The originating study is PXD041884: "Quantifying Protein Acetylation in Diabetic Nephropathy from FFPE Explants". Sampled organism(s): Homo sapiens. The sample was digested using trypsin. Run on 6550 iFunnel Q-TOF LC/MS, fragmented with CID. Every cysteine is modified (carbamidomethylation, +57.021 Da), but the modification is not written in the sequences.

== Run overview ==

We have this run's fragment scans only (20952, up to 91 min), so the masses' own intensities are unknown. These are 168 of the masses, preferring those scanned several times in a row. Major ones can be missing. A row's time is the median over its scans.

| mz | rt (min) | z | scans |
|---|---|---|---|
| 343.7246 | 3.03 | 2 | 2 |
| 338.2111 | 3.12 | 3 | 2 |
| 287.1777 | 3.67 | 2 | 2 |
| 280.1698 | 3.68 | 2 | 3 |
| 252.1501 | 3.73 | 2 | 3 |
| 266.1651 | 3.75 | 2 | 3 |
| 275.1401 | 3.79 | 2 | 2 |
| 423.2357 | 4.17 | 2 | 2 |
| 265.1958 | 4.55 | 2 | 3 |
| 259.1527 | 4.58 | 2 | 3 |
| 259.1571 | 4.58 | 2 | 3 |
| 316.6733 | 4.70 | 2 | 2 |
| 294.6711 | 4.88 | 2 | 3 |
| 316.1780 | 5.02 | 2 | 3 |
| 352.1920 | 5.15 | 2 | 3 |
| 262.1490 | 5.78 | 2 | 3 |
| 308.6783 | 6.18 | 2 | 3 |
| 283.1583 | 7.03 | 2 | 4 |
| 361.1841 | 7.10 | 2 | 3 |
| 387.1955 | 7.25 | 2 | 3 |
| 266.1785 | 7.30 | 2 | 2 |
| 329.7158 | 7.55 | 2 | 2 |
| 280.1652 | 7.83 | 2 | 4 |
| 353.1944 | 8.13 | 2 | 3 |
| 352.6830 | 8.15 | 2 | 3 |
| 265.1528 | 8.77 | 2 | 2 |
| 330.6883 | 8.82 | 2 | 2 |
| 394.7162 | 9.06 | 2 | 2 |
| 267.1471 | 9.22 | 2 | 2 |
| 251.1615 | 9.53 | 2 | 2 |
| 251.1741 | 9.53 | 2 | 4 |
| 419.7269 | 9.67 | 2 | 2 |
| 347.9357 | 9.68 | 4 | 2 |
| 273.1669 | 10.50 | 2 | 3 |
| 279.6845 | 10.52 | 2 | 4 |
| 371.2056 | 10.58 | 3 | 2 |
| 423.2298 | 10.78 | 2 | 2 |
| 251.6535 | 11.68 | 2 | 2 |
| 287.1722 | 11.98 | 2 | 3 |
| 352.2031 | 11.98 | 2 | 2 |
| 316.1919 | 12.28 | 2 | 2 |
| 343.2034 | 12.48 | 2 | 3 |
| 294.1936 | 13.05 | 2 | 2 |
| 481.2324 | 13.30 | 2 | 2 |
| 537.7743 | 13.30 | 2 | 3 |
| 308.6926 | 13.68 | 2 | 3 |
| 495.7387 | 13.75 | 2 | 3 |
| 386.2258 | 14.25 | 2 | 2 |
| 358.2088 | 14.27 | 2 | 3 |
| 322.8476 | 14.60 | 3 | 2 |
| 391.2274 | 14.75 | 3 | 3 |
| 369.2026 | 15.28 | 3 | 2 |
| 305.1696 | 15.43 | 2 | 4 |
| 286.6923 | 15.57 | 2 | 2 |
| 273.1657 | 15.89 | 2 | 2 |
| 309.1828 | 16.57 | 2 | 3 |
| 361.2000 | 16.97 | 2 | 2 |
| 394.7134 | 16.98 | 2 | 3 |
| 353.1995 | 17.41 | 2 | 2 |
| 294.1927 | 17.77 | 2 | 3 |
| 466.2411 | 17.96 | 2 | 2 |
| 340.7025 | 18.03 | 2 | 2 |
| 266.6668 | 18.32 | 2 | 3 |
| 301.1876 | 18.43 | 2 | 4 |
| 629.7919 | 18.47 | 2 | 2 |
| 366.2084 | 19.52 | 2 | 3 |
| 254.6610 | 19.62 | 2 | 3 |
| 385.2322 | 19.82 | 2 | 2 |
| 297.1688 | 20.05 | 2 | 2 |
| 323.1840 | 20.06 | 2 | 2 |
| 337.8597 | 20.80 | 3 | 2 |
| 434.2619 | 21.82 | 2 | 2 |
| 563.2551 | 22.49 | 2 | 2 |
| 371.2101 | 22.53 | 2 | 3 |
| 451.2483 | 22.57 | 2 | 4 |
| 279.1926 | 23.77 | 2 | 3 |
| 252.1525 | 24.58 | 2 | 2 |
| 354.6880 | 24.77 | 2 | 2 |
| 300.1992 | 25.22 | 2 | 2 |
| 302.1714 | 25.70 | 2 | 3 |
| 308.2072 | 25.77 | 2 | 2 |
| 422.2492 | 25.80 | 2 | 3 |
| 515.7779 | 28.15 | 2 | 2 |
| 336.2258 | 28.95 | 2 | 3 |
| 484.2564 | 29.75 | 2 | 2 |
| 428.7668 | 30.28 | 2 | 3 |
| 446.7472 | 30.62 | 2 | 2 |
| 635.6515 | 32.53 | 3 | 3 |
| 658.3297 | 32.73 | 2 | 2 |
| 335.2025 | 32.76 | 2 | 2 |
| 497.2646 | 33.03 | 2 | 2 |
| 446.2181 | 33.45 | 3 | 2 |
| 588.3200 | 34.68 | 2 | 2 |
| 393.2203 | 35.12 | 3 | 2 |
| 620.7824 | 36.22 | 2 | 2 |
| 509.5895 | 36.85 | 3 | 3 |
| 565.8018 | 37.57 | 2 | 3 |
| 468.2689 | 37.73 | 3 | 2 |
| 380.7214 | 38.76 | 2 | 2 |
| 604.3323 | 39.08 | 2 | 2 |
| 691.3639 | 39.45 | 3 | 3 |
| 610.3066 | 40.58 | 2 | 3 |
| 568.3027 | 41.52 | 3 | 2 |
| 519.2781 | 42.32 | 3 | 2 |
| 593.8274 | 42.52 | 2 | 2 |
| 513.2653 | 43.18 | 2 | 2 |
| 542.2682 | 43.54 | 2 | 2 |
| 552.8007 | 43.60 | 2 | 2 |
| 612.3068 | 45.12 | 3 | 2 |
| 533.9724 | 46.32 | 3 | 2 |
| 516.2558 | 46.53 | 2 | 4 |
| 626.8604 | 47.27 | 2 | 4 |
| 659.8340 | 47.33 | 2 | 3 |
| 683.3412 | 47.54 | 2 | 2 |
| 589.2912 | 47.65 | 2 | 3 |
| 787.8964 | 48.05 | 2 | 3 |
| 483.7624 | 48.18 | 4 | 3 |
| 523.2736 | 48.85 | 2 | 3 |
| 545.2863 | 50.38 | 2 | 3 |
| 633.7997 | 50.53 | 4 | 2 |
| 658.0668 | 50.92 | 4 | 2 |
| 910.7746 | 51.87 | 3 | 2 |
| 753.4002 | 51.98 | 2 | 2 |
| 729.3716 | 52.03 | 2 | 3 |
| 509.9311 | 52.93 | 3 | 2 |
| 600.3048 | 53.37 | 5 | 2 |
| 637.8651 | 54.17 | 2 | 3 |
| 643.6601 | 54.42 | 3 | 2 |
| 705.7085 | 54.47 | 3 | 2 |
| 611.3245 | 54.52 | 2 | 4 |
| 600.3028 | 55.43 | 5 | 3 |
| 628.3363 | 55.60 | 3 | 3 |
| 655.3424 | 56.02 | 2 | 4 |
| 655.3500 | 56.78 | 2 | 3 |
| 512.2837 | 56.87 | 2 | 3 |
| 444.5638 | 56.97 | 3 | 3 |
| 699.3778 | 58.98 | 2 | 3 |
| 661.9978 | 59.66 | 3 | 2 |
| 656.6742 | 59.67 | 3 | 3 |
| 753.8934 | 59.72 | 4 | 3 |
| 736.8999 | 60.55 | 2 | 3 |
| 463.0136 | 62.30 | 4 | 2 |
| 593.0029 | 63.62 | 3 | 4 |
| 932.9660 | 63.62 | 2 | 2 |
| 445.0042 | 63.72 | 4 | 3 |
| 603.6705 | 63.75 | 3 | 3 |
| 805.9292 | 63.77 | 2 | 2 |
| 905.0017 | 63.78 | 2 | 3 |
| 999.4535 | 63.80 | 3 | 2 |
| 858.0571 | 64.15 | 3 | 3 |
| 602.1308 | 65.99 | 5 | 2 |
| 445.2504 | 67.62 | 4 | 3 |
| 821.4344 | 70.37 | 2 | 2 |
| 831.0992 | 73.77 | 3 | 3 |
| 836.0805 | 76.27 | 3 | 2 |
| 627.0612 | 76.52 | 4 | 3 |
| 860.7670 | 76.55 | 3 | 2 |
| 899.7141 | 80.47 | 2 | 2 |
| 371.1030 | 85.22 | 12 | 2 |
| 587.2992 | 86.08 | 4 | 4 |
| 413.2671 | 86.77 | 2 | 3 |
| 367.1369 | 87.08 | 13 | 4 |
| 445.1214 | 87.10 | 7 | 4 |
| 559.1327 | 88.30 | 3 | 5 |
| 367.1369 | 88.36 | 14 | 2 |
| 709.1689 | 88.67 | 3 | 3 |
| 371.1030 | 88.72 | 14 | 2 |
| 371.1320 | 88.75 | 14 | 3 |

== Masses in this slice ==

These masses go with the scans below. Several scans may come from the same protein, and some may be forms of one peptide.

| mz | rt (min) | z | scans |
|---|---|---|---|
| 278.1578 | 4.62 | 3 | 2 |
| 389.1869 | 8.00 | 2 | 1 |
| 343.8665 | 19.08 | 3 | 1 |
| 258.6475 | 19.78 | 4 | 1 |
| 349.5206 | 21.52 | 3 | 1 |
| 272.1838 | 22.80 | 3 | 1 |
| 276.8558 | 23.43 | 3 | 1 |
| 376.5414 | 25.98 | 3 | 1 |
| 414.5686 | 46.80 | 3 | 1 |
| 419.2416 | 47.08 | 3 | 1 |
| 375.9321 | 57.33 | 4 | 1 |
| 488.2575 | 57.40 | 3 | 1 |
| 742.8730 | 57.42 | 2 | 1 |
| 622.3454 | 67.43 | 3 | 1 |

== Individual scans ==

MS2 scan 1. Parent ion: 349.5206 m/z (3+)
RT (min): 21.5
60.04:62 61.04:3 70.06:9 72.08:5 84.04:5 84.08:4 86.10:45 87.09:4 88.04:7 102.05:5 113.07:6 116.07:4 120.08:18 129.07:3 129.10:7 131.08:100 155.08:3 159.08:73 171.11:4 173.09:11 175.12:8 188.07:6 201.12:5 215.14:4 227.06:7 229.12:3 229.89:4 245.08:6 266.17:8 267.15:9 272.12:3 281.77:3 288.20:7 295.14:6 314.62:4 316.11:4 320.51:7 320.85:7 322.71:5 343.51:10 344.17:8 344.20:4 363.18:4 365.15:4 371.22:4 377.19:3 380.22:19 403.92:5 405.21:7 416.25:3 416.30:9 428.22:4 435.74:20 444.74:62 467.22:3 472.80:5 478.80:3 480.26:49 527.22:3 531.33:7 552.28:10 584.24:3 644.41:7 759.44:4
Marked peaks:
  175.12 y1 +R
  288.20 y2 +L
  416.30 y3 +K
  531.33 y4 +D
  266.17 y4^2
  644.41 y5 +L
  322.71 y5^2
  759.44 y6 +D
  380.22 y6^2
  444.74 y7^2 +E
  480.26 y8^2 +A
  320.51 y8^3
  159.08 b2 +SA
  371.22 y6-H2O^2
  435.74 y7-H2O^2
  60.04 a1
  131.08 a2
  343.51 precursor-H2O^3
  201.12 DL-CO internal
  227.06 ED-H2O internal
  229.12 DL internal
  245.08 ED internal
  316.11 AED internal
  84.04 imm(E-H2O)
  84.08 imm(K-NH3)
  86.10 imm(L/I)
  88.04 imm(D)
  102.05 imm(E)
Match: SAEDLDKLR
Match probability: 0.99
Could also be: -

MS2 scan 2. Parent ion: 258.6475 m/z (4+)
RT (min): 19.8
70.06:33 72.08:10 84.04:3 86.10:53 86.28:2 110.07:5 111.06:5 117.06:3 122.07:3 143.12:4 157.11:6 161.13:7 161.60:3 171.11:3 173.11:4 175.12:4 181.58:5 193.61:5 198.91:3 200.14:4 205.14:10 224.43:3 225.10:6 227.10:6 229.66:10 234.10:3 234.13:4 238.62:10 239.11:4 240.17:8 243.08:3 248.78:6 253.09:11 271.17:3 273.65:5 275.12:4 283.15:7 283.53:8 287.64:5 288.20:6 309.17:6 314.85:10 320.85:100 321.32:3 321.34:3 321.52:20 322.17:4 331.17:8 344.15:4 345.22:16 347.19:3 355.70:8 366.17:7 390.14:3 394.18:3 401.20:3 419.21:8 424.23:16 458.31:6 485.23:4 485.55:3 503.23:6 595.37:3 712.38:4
Marked peaks:
  175.12 y1 +R
  288.20 y2 +L
  345.22 y3 +G
  458.31 y4 +L
  229.66 y4^2
  595.37 y5 +H
  355.70 y6^2 +D
  424.23 y7^2 +H
  283.15 y7^3
  320.85 y8^3 +L
  161.60 b3^2 +ALH
  287.64 b5^2 +DH
  157.11 y1-H2O
  347.19 y6-NH3^2
  225.10 HD-CO internal
  253.09 HD internal
  366.17 LHD internal
  503.23 LHDH internal
  86.10 imm(L/I)
  110.07 imm(H)
Match: ALHDHLGLR
Match probability: 0.99
Could also be: -

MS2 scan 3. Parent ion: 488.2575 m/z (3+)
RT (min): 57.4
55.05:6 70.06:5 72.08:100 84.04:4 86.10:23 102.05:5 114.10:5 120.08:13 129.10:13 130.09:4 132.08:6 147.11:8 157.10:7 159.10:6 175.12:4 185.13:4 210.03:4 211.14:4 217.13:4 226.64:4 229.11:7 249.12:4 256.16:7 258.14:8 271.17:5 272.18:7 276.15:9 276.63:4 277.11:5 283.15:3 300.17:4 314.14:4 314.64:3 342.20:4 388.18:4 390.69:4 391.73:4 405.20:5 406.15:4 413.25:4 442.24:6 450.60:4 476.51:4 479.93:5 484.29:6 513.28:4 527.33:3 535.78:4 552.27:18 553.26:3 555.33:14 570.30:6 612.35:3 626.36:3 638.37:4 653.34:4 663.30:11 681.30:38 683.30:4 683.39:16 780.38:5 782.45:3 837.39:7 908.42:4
Marked peaks:
  147.11 y1 +K
  276.15 y2 +E
  405.20 y3 +E
  552.27 y4 +F
  276.63 y4^2
  681.30 y5 +E
  780.38 y6 +V
  390.69 y6^2
  837.39 y7 +G
  908.42 y8 +A
  300.17 b2 +WL
  413.25 b3 +L
  484.29 b4 +A
  555.33 b5 +A
  626.36 b6 +A
  683.39 b7 +G
  782.45 b8 +V
  129.10 y1-H2O
  130.09 y1-NH3
  258.14 y2-H2O
  388.18 y3-NH3
  663.30 y5-H2O
  272.18 a2
  157.10 GV internal
  185.13 LA internal
  229.11 VE internal
  72.08 imm(V)
  84.04 imm(E-H2O)
  86.10 imm(L/I)
  102.05 imm(E)
  120.08 imm(F)
Match: WLLAAAGVEFEEK
Match probability: 0.99
Could also be: -

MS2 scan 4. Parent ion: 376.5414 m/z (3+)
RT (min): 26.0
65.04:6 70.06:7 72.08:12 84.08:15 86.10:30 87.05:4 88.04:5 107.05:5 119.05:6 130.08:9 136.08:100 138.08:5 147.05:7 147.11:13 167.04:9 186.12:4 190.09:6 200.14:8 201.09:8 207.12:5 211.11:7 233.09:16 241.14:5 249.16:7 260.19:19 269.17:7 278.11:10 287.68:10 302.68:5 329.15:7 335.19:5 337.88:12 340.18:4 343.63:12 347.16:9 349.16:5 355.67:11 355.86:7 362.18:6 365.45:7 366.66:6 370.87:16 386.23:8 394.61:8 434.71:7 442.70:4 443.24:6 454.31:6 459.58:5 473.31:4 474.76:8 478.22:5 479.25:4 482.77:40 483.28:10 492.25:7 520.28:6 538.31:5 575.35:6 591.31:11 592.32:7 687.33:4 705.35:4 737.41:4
Marked peaks:
  147.11 y1 +K
  260.19 y2 +I
  287.68 y5^2 +GK[Methyl]D
  737.41 y6 +Y
  482.77 y8^2 +NL
  278.11 b2 +YN
  434.71 b7^2
  130.08 y1-NH3
  370.87 precursor-NH3^3
  478.22 YGK[Methyl]D internal
  84.08 imm(K-NH3)
  86.10 imm(L/I)
  87.05 imm(N)
  88.04 imm(D)
  136.08 imm(Y)
Match: YNLYGK[Methyl]DIK
Match probability: 0.70
Could also be: YNLYGKD[Methyl]IK (prob. 0.15)

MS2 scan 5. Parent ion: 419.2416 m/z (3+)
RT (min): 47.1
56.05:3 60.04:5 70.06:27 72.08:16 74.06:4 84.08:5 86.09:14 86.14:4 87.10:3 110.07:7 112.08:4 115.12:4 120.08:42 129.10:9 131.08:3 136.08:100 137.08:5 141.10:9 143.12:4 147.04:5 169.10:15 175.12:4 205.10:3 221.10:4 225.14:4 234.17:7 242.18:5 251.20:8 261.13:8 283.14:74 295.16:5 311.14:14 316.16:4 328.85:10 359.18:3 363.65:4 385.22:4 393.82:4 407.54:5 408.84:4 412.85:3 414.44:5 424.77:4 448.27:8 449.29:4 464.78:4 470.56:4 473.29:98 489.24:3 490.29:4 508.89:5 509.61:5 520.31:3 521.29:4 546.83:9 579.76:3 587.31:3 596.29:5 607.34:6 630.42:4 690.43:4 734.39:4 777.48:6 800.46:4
Marked peaks:
  74.06 y1^2 +K
  630.42 y5
  777.48 y6 +F
  424.77 y7^2 +A
  473.29 y8^2 +P
  546.83 y9^2 +F
  311.14 b2 +YF
  129.10 y1-H2O
  464.78 y8-NH3^2
  283.14 a2
  141.10 PA-CO internal
  169.10 PA internal
  70.06 imm(P)
  72.08 imm(V)
  86.09 imm(L/I)
  120.08 imm(F)
  136.08 imm(Y)
  87.10 imm(L/I) iso1
  137.08 imm(Y) iso1
Match: YFPAFEK[Methyl]VLK
Match probability: 0.70
Could also be: YFPAFE[Methyl]KVLK (prob. 0.10); YFPAFEKVLK[Methyl] (prob. 0.05)

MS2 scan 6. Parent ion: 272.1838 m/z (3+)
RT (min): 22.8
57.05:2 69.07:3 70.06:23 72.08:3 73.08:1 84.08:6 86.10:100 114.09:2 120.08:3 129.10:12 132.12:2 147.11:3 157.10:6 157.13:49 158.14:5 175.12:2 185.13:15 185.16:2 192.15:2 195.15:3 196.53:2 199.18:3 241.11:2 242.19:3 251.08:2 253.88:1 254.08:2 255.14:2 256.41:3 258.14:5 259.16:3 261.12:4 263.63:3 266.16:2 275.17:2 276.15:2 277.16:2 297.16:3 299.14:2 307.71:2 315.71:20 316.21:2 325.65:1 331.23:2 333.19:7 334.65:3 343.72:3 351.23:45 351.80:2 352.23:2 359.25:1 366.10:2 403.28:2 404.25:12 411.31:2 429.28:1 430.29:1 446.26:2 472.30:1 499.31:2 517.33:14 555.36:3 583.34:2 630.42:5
Marked peaks:
  147.11 y1 +K
  276.15 y2 +E
  404.25 y3 +K
  517.33 y4 +I
  630.42 y5 +L
  315.71 y5^2
  351.23 y6^2 +A
  185.13 b2 +LA
  129.10 y1-H2O
  157.13 a2
  84.08 imm(K-NH3)
  86.10 imm(L/I)
Match: LALIKEK
Match probability: 0.50
Could also be: IALIKEK (prob. 0.50)

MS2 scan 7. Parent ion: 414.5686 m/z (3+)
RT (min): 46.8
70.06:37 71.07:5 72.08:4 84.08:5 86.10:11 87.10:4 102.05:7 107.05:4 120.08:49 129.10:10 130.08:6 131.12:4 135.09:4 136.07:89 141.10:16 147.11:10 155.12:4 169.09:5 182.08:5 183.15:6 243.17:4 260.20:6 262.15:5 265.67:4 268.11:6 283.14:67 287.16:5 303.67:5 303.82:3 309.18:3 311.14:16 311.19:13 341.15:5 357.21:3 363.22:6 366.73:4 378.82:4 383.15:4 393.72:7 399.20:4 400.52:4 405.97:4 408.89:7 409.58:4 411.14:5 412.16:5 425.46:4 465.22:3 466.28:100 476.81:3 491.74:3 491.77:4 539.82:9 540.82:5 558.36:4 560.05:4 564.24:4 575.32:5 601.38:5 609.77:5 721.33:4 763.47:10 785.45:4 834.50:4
Marked peaks:
  147.11 y1 +K
  260.20 y2 +L
  763.47 y6
  834.50 y7 +A
  466.28 y8^2 +P
  311.19 y8^3
  539.82 y9^2 +F
  311.14 b2 +YF
  129.10 y1-H2O
  283.14 a2
  408.89 precursor-NH3^3
  357.21 EKV internal
  70.06 imm(P)
  84.08 imm(K-NH3)
  86.10 imm(L/I)
  102.05 imm(E)
  120.08 imm(F)
  136.07 imm(Y)
Match: YFPAFEKVLK
Match probability: 0.98
Could also be: -

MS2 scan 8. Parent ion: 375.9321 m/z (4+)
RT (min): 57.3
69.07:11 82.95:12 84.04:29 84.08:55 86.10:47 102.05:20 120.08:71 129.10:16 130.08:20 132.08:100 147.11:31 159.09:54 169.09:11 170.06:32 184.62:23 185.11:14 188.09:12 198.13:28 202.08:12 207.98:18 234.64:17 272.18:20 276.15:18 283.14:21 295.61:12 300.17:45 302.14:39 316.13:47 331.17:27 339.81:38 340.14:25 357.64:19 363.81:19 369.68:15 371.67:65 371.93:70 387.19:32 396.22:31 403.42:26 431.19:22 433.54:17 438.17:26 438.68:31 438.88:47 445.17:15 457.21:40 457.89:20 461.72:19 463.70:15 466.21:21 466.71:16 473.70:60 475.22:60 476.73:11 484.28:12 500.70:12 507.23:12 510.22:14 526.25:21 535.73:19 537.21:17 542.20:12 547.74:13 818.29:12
Against scan 3, the neutral mass is about 37.95 Da heavier. Shared peaks include that scan's b2, b4, y1 and y2.
Marked peaks:
  147.11 y1 +K
  276.15 y2 +E
  438.17 y7^2
  473.70 y8^2 +A
  300.17 b2 +WL
  484.28 b4 +LA
  130.08 y1-NH3
  387.19 y3-H2O
  500.70 y9-NH3^2
  535.73 y10-H2O^2
  272.18 a2
  371.67 precursor-NH3^4
  84.04 imm(E-H2O)
  84.08 imm(K-NH3)
  86.10 imm(L/I)
  102.05 imm(E)
  120.08 imm(F)
  159.09 imm(W)
  371.93 precursor-NH3^4 iso1
Match: WLLAAAGVEFEEK and a calcium ion in place of two protons (+37.947 Da), position not fixed by the fragments
Match probability: 0.90
Could also be: -

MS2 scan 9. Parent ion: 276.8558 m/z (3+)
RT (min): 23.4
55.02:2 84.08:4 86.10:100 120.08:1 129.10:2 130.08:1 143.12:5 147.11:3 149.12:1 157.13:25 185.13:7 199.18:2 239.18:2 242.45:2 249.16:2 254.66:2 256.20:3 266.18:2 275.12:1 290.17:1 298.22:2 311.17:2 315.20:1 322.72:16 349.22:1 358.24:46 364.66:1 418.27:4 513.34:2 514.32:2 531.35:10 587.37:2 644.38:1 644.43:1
Marked peaks:
  147.11 y1 +K
  290.17 y2 +E[Methyl]
  418.27 y3 +K
  531.35 y4 +I
  266.18 y4^2
  644.43 y5 +L
  322.72 y5^2
  358.24 y6^2 +A
  185.13 b2 +LA
  129.10 y1-H2O
  130.08 y1-NH3
  513.34 y4-H2O
  514.32 y4-NH3
  157.13 a2
  84.08 imm(K-NH3)
  86.10 imm(L/I)
Match: LALIKE[Methyl]K
Match probability: 0.65
Could also be: IALIKE[Methyl]K (prob. 0.15); LALIK[Methyl]EK (prob. 0.10)

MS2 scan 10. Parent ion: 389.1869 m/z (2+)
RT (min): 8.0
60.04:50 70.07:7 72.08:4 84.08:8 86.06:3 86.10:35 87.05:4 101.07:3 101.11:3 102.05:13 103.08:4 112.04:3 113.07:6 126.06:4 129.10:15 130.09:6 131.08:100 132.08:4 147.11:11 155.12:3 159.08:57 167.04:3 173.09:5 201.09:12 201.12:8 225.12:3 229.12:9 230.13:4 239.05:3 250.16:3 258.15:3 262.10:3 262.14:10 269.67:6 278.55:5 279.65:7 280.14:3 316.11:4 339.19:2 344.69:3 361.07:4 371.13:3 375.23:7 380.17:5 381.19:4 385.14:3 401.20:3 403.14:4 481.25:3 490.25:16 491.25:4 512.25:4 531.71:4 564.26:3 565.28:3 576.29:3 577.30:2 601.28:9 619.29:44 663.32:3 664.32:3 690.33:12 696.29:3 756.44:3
Relative to scan 1, the neutral mass is about 269.18 Da lighter. Shared peaks include that scan's b2. Moved by the same mass: scan 1's y3 to 147.11 (y1 here), y4 to 262.14 (y2 here), y5 to 375.23 (y3 here), y6 to 490.25 (y4 here).
Marked peaks:
  147.11 y1 +K
  262.14 y2 +D
  375.23 y3 +L
  490.25 y4 +D
  619.29 y5 +E
  690.33 y6 +A
  159.08 b2 +SA
  403.14 b4 +ED
  129.10 y1-H2O
  130.09 y1-NH3
  601.28 y5-H2O
  385.14 b4-H2O
  60.04 a1
  131.08 a2
  380.17 precursor-H2O^2
  173.09 AE-CO internal
  201.09 AE internal
  201.12 DL-CO internal
  229.12 DL internal
  84.08 imm(K-NH3)
  86.10 imm(L/I)
  101.11 imm(K)
  102.05 imm(E)
Match: SAEDLDK
Match probability: 0.99
Could also be: -

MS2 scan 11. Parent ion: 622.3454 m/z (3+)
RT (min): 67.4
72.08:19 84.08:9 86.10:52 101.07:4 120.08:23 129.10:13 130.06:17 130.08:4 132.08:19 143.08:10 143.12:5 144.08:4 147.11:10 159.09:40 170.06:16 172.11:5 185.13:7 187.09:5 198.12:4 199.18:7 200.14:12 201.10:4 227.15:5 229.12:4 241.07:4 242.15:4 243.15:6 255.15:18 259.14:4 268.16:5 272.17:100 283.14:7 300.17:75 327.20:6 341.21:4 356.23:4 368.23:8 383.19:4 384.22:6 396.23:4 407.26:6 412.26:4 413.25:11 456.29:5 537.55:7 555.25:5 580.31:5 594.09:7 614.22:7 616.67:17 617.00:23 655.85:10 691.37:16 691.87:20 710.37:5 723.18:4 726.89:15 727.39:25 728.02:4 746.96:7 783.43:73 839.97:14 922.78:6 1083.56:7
Against scan 3, the neutral mass is about 402.26 Da heavier. Shared peaks include scan 3's b2, b3 and y1. Shifted by that mass: scan 3's y5 to 1083.56 (y8 here).
Marked peaks:
  147.11 y1 +K
  407.26 y3 +FI
  1083.56 y8
  655.85 y11^2 +AGV
  691.37 y12^2 +A
  726.89 y13^2 +A
  783.43 y14^2 +L
  839.97 y15^2 +L
  300.17 b2 +WL
  413.25 b3 +L
  129.10 y1-H2O
  130.08 y1-NH3
  272.17 a2
  616.67 precursor-NH3^3
  185.13 LA internal
  229.12 VE internal
  327.20 LAAA internal
  72.08 imm(V)
  86.10 imm(L/I)
  120.08 imm(F)
  159.09 imm(W)
  617.00 precursor-NH3^3 iso1
  691.87 y12^2 iso1
  727.39 y13^2 iso1
Match: WLLAAAGVEFEEK[Methyl]FIK
Match probability: 0.55
Could also be: WLLAAAGVEFE[Methyl]EKFIK (prob. 0.10); WLLAAAGVE[Methyl]FEEKFIK (prob. 0.10); WLLAAAGVEFEE[Methyl]KFIK (prob. 0.10)

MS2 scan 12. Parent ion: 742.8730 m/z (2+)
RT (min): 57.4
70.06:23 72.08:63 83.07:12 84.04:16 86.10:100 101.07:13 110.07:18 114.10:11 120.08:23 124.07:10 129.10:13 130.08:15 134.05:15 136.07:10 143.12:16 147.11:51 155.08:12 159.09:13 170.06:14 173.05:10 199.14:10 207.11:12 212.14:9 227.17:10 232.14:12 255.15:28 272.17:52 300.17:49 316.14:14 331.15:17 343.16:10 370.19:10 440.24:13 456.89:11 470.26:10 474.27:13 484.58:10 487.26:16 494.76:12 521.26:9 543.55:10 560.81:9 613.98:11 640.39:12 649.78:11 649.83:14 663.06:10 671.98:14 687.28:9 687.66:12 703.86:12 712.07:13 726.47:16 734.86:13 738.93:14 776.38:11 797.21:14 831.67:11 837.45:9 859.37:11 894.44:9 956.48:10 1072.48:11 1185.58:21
Marked peaks:
  147.11 y1 +K
  859.37 y7
  1072.48 y10 +AAA
  1185.58 y11 +L
  649.83 y12^2 +L
  300.17 b2 +WL
  129.10 y1-H2O
  130.08 y1-NH3
  272.17 a2
  72.08 imm(V)
  86.10 imm(L/I)
  120.08 imm(F)
  159.09 imm(W)
Match: WLLAAAGVEFEEK and a sodium ion in place of a proton (+21.982 Da), position not fixed by the fragments
Match probability: 0.40
Could also be: -

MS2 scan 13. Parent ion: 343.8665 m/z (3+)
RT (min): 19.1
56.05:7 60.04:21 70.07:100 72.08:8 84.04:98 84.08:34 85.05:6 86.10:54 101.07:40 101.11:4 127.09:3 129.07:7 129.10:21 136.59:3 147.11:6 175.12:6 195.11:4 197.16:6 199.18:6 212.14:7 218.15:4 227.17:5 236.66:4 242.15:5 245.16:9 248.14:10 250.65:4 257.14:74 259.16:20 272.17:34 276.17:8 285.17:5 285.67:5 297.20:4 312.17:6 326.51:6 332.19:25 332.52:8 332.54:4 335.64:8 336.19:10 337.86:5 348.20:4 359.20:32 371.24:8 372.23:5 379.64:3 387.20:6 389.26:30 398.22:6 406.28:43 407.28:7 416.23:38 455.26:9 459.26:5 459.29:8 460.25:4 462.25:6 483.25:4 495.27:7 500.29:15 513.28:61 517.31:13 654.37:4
Marked peaks:
  175.12 y1 +R
  272.17 y2 +P
  136.59 y2^2
  359.20 y3 +S
  416.23 y4 +G
  513.28 y5 +P
  257.14 y5^2
  276.17 b2 +KF
  389.26 b3 +L
  517.31 b4 +Q
  259.16 b4^2
  336.19 b6^2 +PG
  398.22 y4-H2O
  495.27 y5-H2O
  248.14 y5-H2O^2
  312.17 y6-H2O^2
  371.24 b3-H2O
  372.23 b3-NH3
  500.29 b4-NH3
  250.65 b4-NH3^2
  654.37 b6-NH3
  101.11 a1
  337.86 precursor-H2O^3
  60.04 imm(S)
  70.07 imm(P)
  84.04 imm(Q-NH3)
  84.08 imm(K-NH3)
  86.10 imm(L/I)
  101.07 imm(Q)
  85.05 imm(Q-NH3) iso1
Match: KFLQPGSPR
Match probability: 0.99
Could also be: -

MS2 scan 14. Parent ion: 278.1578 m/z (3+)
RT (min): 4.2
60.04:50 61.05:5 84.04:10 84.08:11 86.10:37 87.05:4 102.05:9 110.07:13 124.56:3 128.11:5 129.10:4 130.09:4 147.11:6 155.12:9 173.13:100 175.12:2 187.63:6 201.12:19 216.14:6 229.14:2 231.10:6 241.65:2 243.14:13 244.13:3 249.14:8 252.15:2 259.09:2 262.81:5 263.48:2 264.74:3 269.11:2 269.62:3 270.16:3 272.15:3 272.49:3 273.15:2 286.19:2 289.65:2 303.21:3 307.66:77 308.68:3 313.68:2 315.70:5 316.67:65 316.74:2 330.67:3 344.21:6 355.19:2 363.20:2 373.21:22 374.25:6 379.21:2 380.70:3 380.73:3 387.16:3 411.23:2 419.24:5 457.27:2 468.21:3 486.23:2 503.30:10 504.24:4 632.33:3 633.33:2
Marked peaks:
  147.11 y1 +K
  303.21 y2 +R
  374.25 y3 +A
  187.63 y3^2
  503.30 y4 +E
  252.15 y4^2
  632.33 y5 +E
  316.67 y5^2
  373.21 y6^2 +L
  249.14 y6^3
  201.12 b2 +SL
  129.10 y1-H2O
  130.09 y1-NH3
  286.19 y2-NH3
  243.14 y4-H2O^2
  307.66 y5-H2O^2
  60.04 a1
  173.13 a2
  272.15 precursor-H2O^3
  486.23 EEAR internal
  84.04 imm(E-H2O)
  84.08 imm(K-NH3)
  86.10 imm(L/I)
  102.05 imm(E)
  61.05 a1 iso1
Match: SLEEARK
Match probability: 0.90
Could also be: -

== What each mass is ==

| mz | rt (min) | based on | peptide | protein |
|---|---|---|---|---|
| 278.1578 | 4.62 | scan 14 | SLEEARK | GSTA1 (or a close relative) |
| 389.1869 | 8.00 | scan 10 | SAEDLDK | GSTA1 (or a close relative) |
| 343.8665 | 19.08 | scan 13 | KFLQPGSPR | GSTA1 (or a close relative) |
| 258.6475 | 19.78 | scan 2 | ALHDHLGLR | SLC27A2 |
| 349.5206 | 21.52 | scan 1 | SAEDLDKLR | GSTA1 (or a close relative) |
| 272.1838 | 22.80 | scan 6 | LALIKEK (I or L uncertain) | GSTA1 (or a close relative) |
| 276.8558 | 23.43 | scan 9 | LALIKE[Methyl]K (site uncertain) | GSTA1 (or a close relative) |
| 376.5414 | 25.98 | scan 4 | YNLYGK[Methyl]DIK (site uncertain) | GSTA1 (or a close relative) |
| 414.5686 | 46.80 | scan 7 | YFPAFEKVLK | GSTA1 (or a close relative) |
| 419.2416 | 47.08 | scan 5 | YFPAFEK[Methyl]VLK (site uncertain) | GSTA1 (or a close relative) |
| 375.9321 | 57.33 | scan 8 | WLLAAAGVEFEEK with a calcium ion in place of two protons (+37.947 Da) (unlocalised) | GSTA1 (or a close relative) |
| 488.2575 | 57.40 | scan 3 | WLLAAAGVEFEEK | GSTA1 (or a close relative) |
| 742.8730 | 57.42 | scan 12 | WLLAAAGVEFEEK plus a sodium ion in place of a proton (+21.982 Da), site not determined (only a guess) | GSTA1 (or a close relative), if the peptide is right |
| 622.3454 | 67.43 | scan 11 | WLLAAAGVEFEEK[Methyl]FIK (site uncertain) | GSTA1 (or a close relative) |

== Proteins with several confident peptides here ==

- Scans 1, 3, 4, 5, 6, 7, 8, 9, 10, 11, 13 and 14: 9 peptides of Glutathione S-transferase A1 (GSTA1, P08263). These scans cover residues 21-45, 79-87, 121-127, 132-141, 196-204 and 212-218 of its 222 residues. Each could also come from a close relative. Scan 12 may belong here too.